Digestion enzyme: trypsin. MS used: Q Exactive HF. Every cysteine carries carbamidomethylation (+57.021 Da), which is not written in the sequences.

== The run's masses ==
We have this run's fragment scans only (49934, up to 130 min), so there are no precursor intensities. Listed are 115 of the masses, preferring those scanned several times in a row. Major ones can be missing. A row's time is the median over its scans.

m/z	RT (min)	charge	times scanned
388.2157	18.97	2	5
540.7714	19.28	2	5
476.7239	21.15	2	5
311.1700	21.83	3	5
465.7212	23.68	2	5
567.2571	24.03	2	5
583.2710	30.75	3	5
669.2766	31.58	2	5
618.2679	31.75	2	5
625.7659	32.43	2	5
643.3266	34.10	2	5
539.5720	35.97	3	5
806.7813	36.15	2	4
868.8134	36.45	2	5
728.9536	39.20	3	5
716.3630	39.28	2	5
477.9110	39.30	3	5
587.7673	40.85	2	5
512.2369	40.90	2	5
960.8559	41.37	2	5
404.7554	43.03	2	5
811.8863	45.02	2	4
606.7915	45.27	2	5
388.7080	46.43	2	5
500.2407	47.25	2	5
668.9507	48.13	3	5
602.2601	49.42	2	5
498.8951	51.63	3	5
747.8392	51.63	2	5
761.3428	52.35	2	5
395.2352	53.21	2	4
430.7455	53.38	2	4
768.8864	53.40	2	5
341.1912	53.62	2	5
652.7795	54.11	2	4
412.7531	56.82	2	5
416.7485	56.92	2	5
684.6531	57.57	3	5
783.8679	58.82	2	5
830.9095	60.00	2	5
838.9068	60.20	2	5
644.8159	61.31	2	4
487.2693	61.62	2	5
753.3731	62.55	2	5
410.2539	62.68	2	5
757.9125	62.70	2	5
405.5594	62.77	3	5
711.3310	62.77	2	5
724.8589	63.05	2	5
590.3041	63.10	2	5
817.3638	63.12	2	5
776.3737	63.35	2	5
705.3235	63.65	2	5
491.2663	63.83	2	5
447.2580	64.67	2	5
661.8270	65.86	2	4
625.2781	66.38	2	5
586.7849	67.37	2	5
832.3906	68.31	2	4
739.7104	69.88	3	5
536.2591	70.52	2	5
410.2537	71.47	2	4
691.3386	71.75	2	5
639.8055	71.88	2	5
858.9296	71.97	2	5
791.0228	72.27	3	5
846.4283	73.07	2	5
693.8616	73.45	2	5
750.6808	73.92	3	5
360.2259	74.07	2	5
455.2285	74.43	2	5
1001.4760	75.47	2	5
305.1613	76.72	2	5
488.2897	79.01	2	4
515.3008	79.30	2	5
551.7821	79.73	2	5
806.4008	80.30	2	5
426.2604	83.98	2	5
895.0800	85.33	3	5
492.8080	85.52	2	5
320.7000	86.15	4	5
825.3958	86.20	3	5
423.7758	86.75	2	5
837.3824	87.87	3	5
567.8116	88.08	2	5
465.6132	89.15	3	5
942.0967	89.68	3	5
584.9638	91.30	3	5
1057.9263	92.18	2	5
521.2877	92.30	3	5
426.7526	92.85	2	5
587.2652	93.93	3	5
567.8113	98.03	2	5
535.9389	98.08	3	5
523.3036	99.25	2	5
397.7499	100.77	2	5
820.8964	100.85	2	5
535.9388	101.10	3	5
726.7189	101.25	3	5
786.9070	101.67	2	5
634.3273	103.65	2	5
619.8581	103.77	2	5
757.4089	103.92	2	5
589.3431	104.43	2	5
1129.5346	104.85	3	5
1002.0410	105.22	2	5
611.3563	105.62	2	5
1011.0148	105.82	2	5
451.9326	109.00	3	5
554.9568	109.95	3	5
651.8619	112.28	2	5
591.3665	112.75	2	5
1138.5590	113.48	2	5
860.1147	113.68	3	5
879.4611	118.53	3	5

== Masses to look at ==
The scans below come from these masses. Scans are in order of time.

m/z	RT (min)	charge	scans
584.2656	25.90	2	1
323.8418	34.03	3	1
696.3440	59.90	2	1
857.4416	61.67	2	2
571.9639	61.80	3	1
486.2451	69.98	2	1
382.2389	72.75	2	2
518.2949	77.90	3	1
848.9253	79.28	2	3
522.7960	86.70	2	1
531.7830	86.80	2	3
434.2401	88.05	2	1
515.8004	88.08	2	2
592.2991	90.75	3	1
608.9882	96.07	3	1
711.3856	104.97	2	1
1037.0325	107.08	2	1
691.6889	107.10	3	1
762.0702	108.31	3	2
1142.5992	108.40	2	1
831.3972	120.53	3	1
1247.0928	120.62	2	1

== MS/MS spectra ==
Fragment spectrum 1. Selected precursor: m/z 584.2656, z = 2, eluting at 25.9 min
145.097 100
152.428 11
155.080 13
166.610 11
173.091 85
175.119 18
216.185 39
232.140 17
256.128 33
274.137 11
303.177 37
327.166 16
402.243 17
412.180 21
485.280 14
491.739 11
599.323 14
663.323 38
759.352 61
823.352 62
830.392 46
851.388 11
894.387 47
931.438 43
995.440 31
Proposed peptide: TATACNM[+15.9949]VAGR (99%)
Assigned peaks: a2 145.097 | b2-18 155.080 | b2 173.091 | y1 175.119 | y2 232.140 | b3-18 256.128 | b3 274.137 | y3 303.177 | b4-18 327.166 | y4 402.243 | y7^2 412.180 | y5-64 485.280 | y6-64 599.323 | y6 663.323 | y7-64 759.352 | y7 823.352 | y8-64 830.392 | y8 894.387 | y9-64 931.438 | y9 995.440

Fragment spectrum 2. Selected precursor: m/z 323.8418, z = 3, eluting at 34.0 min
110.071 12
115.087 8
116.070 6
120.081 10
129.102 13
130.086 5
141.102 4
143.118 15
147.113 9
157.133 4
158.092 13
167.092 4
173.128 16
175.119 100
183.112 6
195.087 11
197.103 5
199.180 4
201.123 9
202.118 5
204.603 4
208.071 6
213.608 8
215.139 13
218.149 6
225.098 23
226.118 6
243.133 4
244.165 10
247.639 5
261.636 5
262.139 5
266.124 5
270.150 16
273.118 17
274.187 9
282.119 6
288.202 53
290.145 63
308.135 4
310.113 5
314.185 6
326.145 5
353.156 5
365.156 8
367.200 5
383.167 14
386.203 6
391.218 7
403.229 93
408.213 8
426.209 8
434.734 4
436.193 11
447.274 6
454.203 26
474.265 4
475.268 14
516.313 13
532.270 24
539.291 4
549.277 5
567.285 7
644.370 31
Proposed peptide: TSHGALLDR (99%)
Assigned peaks: imm H 110.071 | y1-17 158.092 | HG-28 internal 167.092 | y1 175.119 | HG internal 195.087 | SH-28 internal 197.103 | y3^2 202.118 | SH internal 225.098 | HGA internal 266.124 | y2-17 273.118 | SHG internal 282.119 | y2 290.145 | b3-18 308.135 | b3 326.145 | SHGA internal 353.156 | b4-18 365.156 | b4 383.167 | y3-17 386.203 | y7^2 391.218 | y3 403.229 | a5 426.209 | y8^2 434.734 | b5-18 436.193 | b5 454.203 | y4 516.313 | a6 539.291 | b6-18 549.277 | b6 567.285 | y6 644.370

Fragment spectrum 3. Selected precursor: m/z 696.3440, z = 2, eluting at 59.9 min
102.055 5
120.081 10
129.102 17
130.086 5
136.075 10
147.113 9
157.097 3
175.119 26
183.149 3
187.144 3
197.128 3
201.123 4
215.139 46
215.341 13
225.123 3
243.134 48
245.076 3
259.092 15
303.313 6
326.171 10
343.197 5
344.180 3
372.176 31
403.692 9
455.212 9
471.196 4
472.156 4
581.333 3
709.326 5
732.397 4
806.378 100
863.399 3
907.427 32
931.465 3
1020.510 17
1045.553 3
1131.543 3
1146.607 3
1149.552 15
Proposed peptide: LEELTPNYGAER (99%)
Assigned peaks: imm E 102.055 | imm Y 136.075 | y1 175.119 | a2 215.139 | b2-18 225.123 | b2 243.134 | EE internal 259.092 | a3 344.180 | b3 372.176 | y7^2 403.692 | y6 709.326 | y7 806.378 | y8 907.427 | y9 1020.510 | y10-18 1131.543 | y10 1149.552

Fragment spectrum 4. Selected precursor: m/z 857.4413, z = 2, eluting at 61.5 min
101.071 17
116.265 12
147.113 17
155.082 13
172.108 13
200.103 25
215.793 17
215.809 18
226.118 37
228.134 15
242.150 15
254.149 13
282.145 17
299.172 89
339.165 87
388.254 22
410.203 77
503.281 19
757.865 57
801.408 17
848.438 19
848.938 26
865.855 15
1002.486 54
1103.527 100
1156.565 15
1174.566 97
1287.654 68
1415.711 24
Proposed peptide: QAVGALATGNAEQDAGIK (99%)
Assigned peaks: a1 101.071 | y1 147.113 | a2 172.108 | b2 200.103 | AVG internal 228.134 | GAL internal 242.150 | b3-17 282.145 | b3 299.172 | b4-17 339.165 | y4 388.254 | b5-17 410.203 | y5 503.281 | parent-18^2 848.438 | parent-18^2 M+1 848.938 | y10 1002.486 | y11 1103.527 | y12-18 1156.565 | y12 1174.566 | y13 1287.654 | y15 1415.711

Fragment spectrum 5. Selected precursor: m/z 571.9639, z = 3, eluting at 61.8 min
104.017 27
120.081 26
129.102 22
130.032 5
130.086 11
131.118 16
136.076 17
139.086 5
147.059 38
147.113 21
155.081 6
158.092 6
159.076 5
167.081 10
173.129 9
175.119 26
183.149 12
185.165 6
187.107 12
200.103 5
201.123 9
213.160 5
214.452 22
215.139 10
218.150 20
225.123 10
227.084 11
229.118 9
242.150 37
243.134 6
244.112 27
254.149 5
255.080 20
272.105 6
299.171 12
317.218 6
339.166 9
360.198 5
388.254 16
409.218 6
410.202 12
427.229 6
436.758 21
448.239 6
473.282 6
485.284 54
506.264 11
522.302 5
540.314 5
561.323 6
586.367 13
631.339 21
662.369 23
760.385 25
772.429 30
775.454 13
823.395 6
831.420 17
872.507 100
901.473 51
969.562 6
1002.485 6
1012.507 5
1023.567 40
Same neutral mass as scan 4, in a different charge state and at about the same time. The peaks in common include that scan's b2, b3, y1, y4 and y10.
Proposed peptide: QAVGALATGNAEQDAGIK (99%)
Assigned peaks: y1-18 129.102 | y1-17 130.086 | y1 147.113 | b2 200.103 | b3 299.171 | y3 317.218 | b4-17 339.166 | y4 388.254 | b5-18 409.218 | b5-17 410.202 | b5 427.229 | b6-18 522.302 | b6 540.314 | y6 631.339 | y7 760.385 | y8 831.420 | y10 1002.485

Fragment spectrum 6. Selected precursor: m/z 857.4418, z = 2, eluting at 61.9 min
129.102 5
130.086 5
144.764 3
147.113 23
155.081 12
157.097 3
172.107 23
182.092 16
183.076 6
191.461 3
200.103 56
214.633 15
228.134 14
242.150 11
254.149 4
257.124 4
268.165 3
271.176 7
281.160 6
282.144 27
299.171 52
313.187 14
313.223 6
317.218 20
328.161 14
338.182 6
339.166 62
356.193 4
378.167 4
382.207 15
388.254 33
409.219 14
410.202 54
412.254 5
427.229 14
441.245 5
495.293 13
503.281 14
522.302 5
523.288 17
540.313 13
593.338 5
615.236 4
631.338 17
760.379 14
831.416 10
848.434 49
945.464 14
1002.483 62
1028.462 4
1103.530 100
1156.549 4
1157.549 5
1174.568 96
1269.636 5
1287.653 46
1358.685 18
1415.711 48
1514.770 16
The same neutral mass as scan 5, in a different charge state and at about the same time. Recurring here: scan 5's b6, y1, y3, y4, y6, y7, y8 and y10.
Proposed peptide: QAVGALATGNAEQDAGIK (99%)
Assigned peaks: y1-18 129.102 | y1-17 130.086 | y1 147.113 | VG internal 157.097 | a2 172.107 | b2-18 182.092 | b2-17 183.076 | b2 200.103 | AVG internal 228.134 | GAL internal 242.150 | a3 271.176 | b3-18 281.160 | b3-17 282.144 | b3 299.171 | GALA internal 313.187 | y3 317.218 | b4-18 338.182 | b4-17 339.166 | b4 356.193 | y4 388.254 | b5-18 409.219 | b5-17 410.202 | b5 427.229 | y5 503.281 | b6-18 522.302 | b6-17 523.288 | b6 540.313 | b7-18 593.338 | y6 631.338 | y7 760.379 | y8 831.416 | parent-18^2 848.434 | y9 945.464 | y10 1002.483 | y11 1103.530 | y12-18 1156.549 | y12-17 1157.549 | y12 1174.568 | y13-18 1269.636 | y13 1287.653 | y14 1358.685 | y15 1415.711 | y16 1514.770

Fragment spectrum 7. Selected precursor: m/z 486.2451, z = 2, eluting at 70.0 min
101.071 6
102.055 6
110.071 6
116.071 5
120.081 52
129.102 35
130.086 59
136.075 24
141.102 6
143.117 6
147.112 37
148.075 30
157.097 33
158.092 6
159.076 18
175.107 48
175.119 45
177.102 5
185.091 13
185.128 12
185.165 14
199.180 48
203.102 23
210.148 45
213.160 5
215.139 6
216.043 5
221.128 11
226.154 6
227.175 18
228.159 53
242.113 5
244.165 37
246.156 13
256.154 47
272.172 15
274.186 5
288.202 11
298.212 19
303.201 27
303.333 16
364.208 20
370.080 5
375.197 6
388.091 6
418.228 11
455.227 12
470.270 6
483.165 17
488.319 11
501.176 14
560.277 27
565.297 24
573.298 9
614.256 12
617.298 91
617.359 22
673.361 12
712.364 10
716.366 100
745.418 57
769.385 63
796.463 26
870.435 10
Proposed peptide: TTGFFDGVK (99%)
Assigned peaks: imm F 120.081 | y1-18 129.102 | y1-17 130.086 | y1 147.112 | a2 175.107 | b2-18 185.091 | b2 203.102 | b3-18 242.113 | y3 303.201 | y4 418.228 | y5 565.297 | y6 712.364 | y7 769.385 | y8 870.435

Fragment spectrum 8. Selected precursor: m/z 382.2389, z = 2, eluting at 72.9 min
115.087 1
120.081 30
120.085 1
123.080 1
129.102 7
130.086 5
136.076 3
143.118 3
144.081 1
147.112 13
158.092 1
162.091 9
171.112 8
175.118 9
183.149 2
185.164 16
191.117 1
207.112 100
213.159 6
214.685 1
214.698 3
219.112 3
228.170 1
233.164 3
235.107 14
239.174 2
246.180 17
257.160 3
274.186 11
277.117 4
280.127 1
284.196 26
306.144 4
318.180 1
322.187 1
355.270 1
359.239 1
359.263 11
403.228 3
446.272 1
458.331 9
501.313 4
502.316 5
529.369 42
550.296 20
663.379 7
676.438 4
Proposed peptide: SFAVLVK (99%)
Assigned peaks: imm F 120.081 | y1-18 129.102 | y1-17 130.086 | AV-28 internal 143.118 | y1 147.112 | AV internal 171.112 | VL-28 internal 185.164 | FA-28 internal 191.117 | a2 207.112 | VL internal 213.159 | FA internal 219.112 | y2-18 228.170 | b2 235.107 | y2 246.180 | AVL internal 284.196 | b3 306.144 | FAV internal 318.180 | y3 359.263 | y4 458.331 | y5 529.369 | y6 676.438

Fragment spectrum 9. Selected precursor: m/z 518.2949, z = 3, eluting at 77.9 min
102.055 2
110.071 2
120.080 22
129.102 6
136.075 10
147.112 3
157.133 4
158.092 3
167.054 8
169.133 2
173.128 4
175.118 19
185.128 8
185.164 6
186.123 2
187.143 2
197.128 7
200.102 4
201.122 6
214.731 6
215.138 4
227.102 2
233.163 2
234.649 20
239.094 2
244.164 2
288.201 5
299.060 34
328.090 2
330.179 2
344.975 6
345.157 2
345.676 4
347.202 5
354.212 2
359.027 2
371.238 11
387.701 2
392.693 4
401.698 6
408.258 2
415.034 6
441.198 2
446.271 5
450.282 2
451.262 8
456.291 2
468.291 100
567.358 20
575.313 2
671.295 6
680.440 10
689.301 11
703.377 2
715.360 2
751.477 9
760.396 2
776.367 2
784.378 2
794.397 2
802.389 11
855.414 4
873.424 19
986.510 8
Proposed peptide: ASGKDETIALVPPVR (99%)
Assigned peaks: imm E 102.055 | IA-28 internal 157.133 | y1-17 158.092 | VP-28 internal 169.133 | y1 175.118 | IA internal 185.128 | y3^2 186.123 | TI-28 internal 187.143 | VP internal 197.128 | TI internal 215.138 | y4^2 234.649 | b7^2 345.157 | y3-17 354.212 | y3 371.238 | b8-18^2 392.693 | b8^2 401.698 | y4-18 450.282 | y4-17 451.262 | y4 468.291 | y5 567.358 | b7-18 671.295 | y6 680.440 | b7 689.301 | y7 751.477 | b8-18 784.378 | b8 802.389 | b9-18 855.414 | b9 873.424 | b10 986.510

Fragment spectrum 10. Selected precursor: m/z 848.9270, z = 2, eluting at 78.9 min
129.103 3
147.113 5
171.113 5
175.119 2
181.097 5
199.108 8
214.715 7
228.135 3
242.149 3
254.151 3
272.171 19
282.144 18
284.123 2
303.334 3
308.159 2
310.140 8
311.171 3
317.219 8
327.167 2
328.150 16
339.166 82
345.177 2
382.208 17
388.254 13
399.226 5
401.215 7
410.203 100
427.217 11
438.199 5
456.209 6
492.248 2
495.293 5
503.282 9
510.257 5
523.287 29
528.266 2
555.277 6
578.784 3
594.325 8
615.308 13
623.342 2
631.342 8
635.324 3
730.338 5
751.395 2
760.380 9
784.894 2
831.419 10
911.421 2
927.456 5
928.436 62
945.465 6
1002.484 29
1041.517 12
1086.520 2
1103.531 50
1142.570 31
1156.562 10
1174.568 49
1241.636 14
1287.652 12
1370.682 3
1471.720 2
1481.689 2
Relative to scan 4, this peptide measures about 17.03 Da lighter. Shared peaks include scan 4's y1, y4, y5, y10, y11, y12 and y13. Moved by the same mass: scan 4's b3 to 282.144.
Proposed peptide: [-17.0265]-QAVGALATGNAEQDAGIK (99%)
Assigned peaks: y1-18 129.103 | y1 147.113 | AV internal 171.113 | AVG internal 228.135 | GAL internal 242.149 | a3 254.151 | b3 282.144 | a4 311.171 | y3 317.219 | b4 339.166 | a5 382.208 | y4 388.254 | b5 410.203 | a6 495.293 | y5 503.282 | b6 523.287 | y12-18^2 578.784 | b7 594.325 | y6 631.342 | y13-18^2 635.324 | y7 760.380 | y17-17^2 784.894 | y8 831.419 | y9-18 927.456 | y9-17 928.436 | y9 945.465 | y10 1002.484 | y11 1103.531 | y12-18 1156.562 | y12 1174.568 | y13 1287.652

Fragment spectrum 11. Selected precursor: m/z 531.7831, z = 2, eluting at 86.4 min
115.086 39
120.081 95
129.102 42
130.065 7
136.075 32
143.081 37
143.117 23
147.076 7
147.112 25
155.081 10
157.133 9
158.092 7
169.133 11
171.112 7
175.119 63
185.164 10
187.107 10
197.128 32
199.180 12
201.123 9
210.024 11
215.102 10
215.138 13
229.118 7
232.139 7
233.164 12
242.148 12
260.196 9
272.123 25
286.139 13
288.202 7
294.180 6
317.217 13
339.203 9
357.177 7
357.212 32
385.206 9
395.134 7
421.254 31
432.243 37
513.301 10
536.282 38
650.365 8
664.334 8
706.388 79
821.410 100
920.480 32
Proposed peptide: AAVN[+0.9840]GIDVFR (99%)
Assigned peaks: a2 115.086 | imm F 120.081 | b2 143.081 | AV-28 internal 143.117 | y1-17 158.092 | AV internal 171.112 | y1 175.119 | VN[+0.9840]-28 internal 187.107 | ID-28 internal 201.123 | VN[+0.9840] internal 215.102 | ID internal 229.118 | b3 242.148 | VN[+0.9840]G internal 272.123 | AVN[+0.9840] internal 286.139 | b4 357.177 | VN[+0.9840]GI internal 385.206 | y3 421.254 | y4 536.282 | y6 706.388 | y7 821.410 | y8 920.480

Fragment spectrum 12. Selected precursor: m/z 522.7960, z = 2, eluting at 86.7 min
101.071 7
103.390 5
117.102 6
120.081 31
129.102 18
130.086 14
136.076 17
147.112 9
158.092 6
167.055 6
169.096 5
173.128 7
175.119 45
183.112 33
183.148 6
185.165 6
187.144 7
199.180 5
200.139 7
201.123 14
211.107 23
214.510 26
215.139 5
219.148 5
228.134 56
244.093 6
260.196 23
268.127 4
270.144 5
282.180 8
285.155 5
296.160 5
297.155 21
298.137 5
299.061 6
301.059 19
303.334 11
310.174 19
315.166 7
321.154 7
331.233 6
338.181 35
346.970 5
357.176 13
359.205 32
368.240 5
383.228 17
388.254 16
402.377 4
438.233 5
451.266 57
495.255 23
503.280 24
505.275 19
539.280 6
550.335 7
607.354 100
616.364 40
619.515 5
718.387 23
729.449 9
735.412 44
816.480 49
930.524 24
Proposed peptide: [-17.0265]-QVVQGVLYR (99%)
Assigned peaks: imm Q 101.071 | imm Y 136.076 | y1-17 158.092 | y1 175.119 | a2 183.112 | VQ-28 internal 200.139 | b2 211.107 | VQ internal 228.134 | a3 282.180 | VQG internal 285.155 | b3 310.174 | y2-17 321.154 | y2 338.181 | b4 438.233 | y3 451.266 | b5 495.255 | y4 550.335 | y5 607.354 | y6-17 718.387 | y6 735.412

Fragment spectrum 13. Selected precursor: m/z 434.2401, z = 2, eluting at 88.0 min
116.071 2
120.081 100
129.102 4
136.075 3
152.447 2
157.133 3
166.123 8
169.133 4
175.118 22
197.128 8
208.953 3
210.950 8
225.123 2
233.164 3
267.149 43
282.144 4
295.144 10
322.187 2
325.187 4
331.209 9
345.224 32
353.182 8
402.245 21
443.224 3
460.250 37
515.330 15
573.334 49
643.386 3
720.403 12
Proposed peptide: FFIN[+0.9840]GIR (99%)
Assigned peaks: imm F 120.081 | y1 175.118 | a2 267.149 | b2 295.144 | y3 345.224 | y4-17 443.224 | y4 460.250 | y5 573.334 | y6 720.403

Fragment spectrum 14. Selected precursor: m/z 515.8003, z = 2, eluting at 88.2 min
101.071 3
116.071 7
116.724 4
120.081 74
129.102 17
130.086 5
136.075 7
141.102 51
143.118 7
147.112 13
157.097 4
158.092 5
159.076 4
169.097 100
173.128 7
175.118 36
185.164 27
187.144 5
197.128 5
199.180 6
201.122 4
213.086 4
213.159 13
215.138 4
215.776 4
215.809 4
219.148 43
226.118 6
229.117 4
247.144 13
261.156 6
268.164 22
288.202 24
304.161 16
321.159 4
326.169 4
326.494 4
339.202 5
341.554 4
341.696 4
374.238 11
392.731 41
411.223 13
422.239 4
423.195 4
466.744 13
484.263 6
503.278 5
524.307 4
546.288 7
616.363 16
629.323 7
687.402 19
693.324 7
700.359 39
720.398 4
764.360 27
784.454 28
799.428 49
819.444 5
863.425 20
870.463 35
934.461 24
Proposed peptide: VFPAIELNK (99%)
Assigned peaks: imm F 120.081 | y1-18 129.102 | y1-17 130.086 | y1 147.112 | a2 219.148 | b2 247.144 | y2 261.156 | y3 374.238 | y7^2 392.731 | PAIE internal 411.223 | y4 503.278 | PAIEL internal 524.307 | y5 616.363 | y6 687.402 | y7 784.454

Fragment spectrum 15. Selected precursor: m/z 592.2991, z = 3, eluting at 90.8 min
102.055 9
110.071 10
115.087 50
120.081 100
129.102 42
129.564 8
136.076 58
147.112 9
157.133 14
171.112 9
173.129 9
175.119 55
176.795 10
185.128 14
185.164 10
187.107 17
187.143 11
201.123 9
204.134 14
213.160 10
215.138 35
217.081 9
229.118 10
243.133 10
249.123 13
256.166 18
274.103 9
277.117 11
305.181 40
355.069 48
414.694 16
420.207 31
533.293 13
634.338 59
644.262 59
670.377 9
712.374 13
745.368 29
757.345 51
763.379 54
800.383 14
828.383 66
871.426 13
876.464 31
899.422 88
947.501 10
Proposed peptide: ERNDELAALETLDTGK (99%)
Assigned peaks: a1 102.055 | y1-18 129.102 | y1 147.112 | LA-28 internal 157.133 | LA internal 185.128 | y2-17 187.107 | TL-28 internal 187.143 | LD-28 internal 201.123 | y2 204.134 | TL internal 215.138 | DT internal 217.081 | LD internal 229.118 | EL internal 243.133 | LAA internal 256.166 | DTG internal 274.103 | y3 305.181 | b7^2 414.694 | y4 420.207 | y5 533.293 | y6 634.338 | b5 644.262 | y14^2 745.368 | b6 757.345 | y7 763.379 | a7 800.383 | b7 828.383 | a8 871.426 | y8 876.464 | b8 899.422 | y9 947.501

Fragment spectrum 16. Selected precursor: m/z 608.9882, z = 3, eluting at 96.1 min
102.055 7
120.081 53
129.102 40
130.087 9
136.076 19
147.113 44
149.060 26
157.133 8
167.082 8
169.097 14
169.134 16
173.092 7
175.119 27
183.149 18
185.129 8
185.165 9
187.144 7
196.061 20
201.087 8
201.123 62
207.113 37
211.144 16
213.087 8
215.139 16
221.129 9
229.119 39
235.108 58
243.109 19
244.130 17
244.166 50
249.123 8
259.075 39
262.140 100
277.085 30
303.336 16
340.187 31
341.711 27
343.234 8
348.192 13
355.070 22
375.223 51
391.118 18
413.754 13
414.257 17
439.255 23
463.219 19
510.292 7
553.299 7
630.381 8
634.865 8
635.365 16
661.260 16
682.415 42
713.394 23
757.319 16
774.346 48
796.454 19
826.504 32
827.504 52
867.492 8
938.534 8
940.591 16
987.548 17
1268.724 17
Proposed peptide: NQVM[+15.9949]DGLLAANPIEVPK (99%)
Assigned peaks: imm E 102.055 | y1-18 129.102 | y1-17 130.087 | y1 147.113 | b2 243.109 | y2 244.166 | PIE internal 340.187 | y6^2 341.711 | y3 343.234 | PIEV internal 439.255 | b6 661.260 | y6 682.415 | b7-17 757.319 | b7 774.346 | y7 796.454 | y8 867.492 | y9 938.534

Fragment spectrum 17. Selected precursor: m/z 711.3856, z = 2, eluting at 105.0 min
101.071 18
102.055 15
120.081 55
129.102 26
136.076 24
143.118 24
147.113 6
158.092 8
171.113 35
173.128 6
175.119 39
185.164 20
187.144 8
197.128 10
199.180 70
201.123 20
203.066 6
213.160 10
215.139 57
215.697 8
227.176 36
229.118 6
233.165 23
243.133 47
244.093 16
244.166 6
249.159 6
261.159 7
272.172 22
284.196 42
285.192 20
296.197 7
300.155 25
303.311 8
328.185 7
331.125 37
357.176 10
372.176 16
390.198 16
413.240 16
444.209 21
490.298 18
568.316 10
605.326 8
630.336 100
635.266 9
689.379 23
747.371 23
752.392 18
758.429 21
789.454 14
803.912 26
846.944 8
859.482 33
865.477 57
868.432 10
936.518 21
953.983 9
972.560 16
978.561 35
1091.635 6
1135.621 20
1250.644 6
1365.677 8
Proposed peptide: SDQLIIFDTTLR (99%)
Assigned peaks: imm Q 101.071 | imm F 120.081 | y1-17 158.092 | y1 175.119 | b2 203.066 | b3 331.125 | DQL internal 357.176 | b4 444.209 | y4 490.298 | y5 605.326 | y6 752.392 | y7 865.477 | y8 978.561 | y9 1091.635

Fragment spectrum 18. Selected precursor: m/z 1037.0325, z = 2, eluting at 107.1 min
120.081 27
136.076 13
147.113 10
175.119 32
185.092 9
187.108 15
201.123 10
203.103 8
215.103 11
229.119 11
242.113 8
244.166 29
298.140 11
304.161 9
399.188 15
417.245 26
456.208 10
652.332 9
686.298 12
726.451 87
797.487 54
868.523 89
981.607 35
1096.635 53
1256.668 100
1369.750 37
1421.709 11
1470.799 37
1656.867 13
Proposed peptide: DVTTGETLCDIAAPIVLER (99%)
Assigned peaks: y1 175.119 | TT-18 internal 185.092 | a2 187.108 | VT internal 201.123 | TT internal 203.103 | b2 215.103 | DI internal 229.119 | b3-18 298.140 | y2 304.161 | b4-18 399.188 | y3 417.245 | b5-18 456.208 | b7-18 686.298 | y6 726.451 | y7 797.487 | y8 868.523 | y9 981.607 | y10 1096.635 | y11 1256.668 | y12 1369.750 | y13 1470.799 | y15 1656.867

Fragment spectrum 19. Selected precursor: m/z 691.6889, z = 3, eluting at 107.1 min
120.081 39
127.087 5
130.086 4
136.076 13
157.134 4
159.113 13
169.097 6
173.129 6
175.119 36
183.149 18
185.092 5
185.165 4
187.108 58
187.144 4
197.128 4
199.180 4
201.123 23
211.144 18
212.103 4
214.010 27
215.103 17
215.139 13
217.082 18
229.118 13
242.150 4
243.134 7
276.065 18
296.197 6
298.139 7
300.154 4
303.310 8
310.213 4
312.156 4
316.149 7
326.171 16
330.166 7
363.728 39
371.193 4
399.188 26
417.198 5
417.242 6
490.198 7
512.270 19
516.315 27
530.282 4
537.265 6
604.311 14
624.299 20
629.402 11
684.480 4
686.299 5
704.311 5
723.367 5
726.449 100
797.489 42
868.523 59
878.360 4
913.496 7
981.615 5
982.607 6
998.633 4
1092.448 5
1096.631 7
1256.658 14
The same neutral mass as scan 18, at another charge and at about the same time. Shared peaks include scan 18's y1, y3, y6, y7, y8, y9, y10 and y11.
Proposed peptide: DVTTGETLCDIAAPIVLER (99%)
Assigned peaks: AP internal 169.097 | VT-28 internal 173.129 | y1 175.119 | PI-28 internal 183.149 | a2 187.108 | TL-28 internal 187.144 | TL-18 internal 197.128 | VT internal 201.123 | PI internal 211.144 | b2 215.103 | TL internal 215.139 | DI internal 229.118 | LE internal 243.134 | CD internal 276.065 | b3-18 298.139 | DIA internal 300.154 | PIV internal 310.213 | b3 316.149 | y6^2 363.728 | DIAA internal 371.193 | b4-18 399.188 | b4 417.198 | y3 417.242 | TLCD internal 490.198 | y4 516.315 | y5 629.402 | b7-18 686.299 | b7 704.311 | y6 726.449 | y7 797.489 | y8 868.523 | y9 981.615 | b10 1092.448 | y10 1096.631 | y11 1256.658

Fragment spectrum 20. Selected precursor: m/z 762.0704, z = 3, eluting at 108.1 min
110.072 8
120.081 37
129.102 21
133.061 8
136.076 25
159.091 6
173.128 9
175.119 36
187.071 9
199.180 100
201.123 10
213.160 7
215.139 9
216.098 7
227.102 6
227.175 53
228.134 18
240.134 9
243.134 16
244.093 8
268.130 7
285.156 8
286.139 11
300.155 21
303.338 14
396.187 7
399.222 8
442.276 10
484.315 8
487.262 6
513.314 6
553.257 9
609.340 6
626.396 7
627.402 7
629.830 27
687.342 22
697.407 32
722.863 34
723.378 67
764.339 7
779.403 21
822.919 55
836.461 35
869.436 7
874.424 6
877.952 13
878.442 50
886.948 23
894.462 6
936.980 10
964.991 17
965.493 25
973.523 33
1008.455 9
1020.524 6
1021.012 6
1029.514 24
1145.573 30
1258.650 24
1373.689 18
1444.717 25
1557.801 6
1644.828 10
Proposed peptide: LLEGVQSLADLGDHLGGGLYTR (99%)
Assigned peaks: imm H 110.072 | imm Y 136.076 | SL-28 internal 173.128 | y1 175.119 | EG internal 187.071 | a2 199.180 | SL internal 201.123 | LE-28 internal 215.139 | QS internal 216.098 | b2 227.175 | VQ internal 228.134 | LE internal 243.134 | EGV-18 internal 268.130 | GVQ internal 285.156 | EGV internal 286.139 | LEG internal 300.155 | LEGV internal 399.222 | y9^2 487.262 | y5 609.340 | y12^2 629.830 | y13^2 687.342 | y14^2 722.863 | y7 723.378 | y15^2 779.403 | y16^2 822.919 | y8 836.461 | y17-18^2 877.952 | y17-17^2 878.442 | y17^2 886.948 | y19^2 964.991 | y19^2 M+1 965.493 | y9 973.523 | y20-17^2 1021.012 | y20^2 1029.514 | y11 1145.573 | y12 1258.650 | y13 1373.689 | y14 1444.717 | y15 1557.801 | y16 1644.828

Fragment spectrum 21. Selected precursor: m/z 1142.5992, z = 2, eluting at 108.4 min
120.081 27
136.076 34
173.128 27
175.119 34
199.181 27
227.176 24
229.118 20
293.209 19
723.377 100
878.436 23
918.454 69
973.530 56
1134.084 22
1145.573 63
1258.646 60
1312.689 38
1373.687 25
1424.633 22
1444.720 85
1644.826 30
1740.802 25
Same neutral mass as scan 20, in a different charge state and at about the same time. The peaks in common include that scan's y1, y7, y9, y11, y12, y13, y14 and y16.
Proposed peptide: LLEGVQSLADLGDHLGGGLYTR (90%)
Assigned peaks: imm Y 136.076 | y1 175.119 | a2 199.181 | b2 227.176 | DL internal 229.118 | y7 723.377 | y17-17^2 878.436 | y9 973.530 | parent-17^2 1134.084 | y11 1145.573 | y12 1258.646 | y13 1373.687 | y14 1444.720 | y16 1644.826

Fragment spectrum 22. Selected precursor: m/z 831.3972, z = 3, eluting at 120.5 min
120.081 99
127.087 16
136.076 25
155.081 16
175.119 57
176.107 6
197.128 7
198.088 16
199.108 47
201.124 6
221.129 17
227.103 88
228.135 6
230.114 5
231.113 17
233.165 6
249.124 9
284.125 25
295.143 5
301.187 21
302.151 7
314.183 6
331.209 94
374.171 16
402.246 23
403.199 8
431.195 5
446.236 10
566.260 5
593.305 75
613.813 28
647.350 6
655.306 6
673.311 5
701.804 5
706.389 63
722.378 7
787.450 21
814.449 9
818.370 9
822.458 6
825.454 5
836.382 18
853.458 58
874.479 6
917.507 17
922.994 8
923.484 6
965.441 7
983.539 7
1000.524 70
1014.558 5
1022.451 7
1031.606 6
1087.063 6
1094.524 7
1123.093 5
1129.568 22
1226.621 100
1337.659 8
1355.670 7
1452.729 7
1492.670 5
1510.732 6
Proposed peptide: ASGLGDTAYFGPEPEFFIFDGVR (99%)
Assigned peaks: imm F 120.081 | GP-28 internal 127.087 | imm Y 136.076 | GP internal 155.081 | y1 175.119 | b3-18 198.088 | PE-28 internal 199.108 | PE internal 227.103 | GLG internal 228.135 | GPE internal 284.125 | FF internal 295.143 | FGP internal 302.151 | y3-17 314.183 | y3 331.209 | PEF internal 374.171 | FGPE internal 431.195 | y4 446.236 | y5 593.305 | y10^2 613.813 | b8-18 655.306 | b8 673.311 | y6 706.389 | b9-18 818.370 | b9 836.382 | y7 853.458 | b10-18 965.441 | y8 1000.524 | b11-18 1022.451 | y9 1129.568 | y10 1226.621 | y11-18 1337.659 | y11 1355.670 | y12 1452.729 | b15 1492.670

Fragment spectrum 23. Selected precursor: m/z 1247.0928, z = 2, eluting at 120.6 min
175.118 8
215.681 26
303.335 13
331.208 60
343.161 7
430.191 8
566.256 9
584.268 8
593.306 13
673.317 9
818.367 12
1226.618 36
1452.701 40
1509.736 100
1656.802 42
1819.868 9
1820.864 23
Proposed peptide: ASGLGDTAYFGPEPEFFIFDGVR as its M+1 isotope (90%)
Assigned peaks: y1 175.118 | y3 331.208 | GLGD internal 343.161 | b7-18 584.268 | y5 593.306 | b8 673.317 | b9-18 818.367 | y10 1226.618 | y12 1452.701 | y13 1509.736 | y14 1656.802 | y15 1819.868 | y15 M+1 1820.864

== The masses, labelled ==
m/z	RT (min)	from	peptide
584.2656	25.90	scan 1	TATACNM[+15.9949]VAGR
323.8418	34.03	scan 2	TSHGALLDR
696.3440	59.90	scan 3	LEELTPNYGAER
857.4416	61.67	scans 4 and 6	QAVGALATGNAEQDAGIK
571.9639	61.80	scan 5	QAVGALATGNAEQDAGIK
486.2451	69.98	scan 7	TTGFFDGVK
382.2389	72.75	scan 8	SFAVLVK
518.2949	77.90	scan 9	ASGKDETIALVPPVR
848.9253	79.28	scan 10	[-17.0265]-QAVGALATGNAEQDAGIK
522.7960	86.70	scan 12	[-17.0265]-QVVQGVLYR
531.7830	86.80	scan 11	AAVN[+0.9840]GIDVFR
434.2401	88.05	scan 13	FFIN[+0.9840]GIR
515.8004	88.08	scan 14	VFPAIELNK
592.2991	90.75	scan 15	ERNDELAALETLDTGK
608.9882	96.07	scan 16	NQVM[+15.9949]DGLLAANPIEVPK
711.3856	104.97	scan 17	SDQLIIFDTTLR
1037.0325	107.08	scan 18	DVTTGETLCDIAAPIVLER
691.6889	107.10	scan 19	DVTTGETLCDIAAPIVLER
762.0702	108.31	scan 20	LLEGVQSLADLGDHLGGGLYTR
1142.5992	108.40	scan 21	LLEGVQSLADLGDHLGGGLYTR
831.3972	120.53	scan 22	ASGLGDTAYFGPEPEFFIFDGVR
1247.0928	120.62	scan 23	ASGLGDTAYFGPEPEFFIFDGVR as its M+1 isotope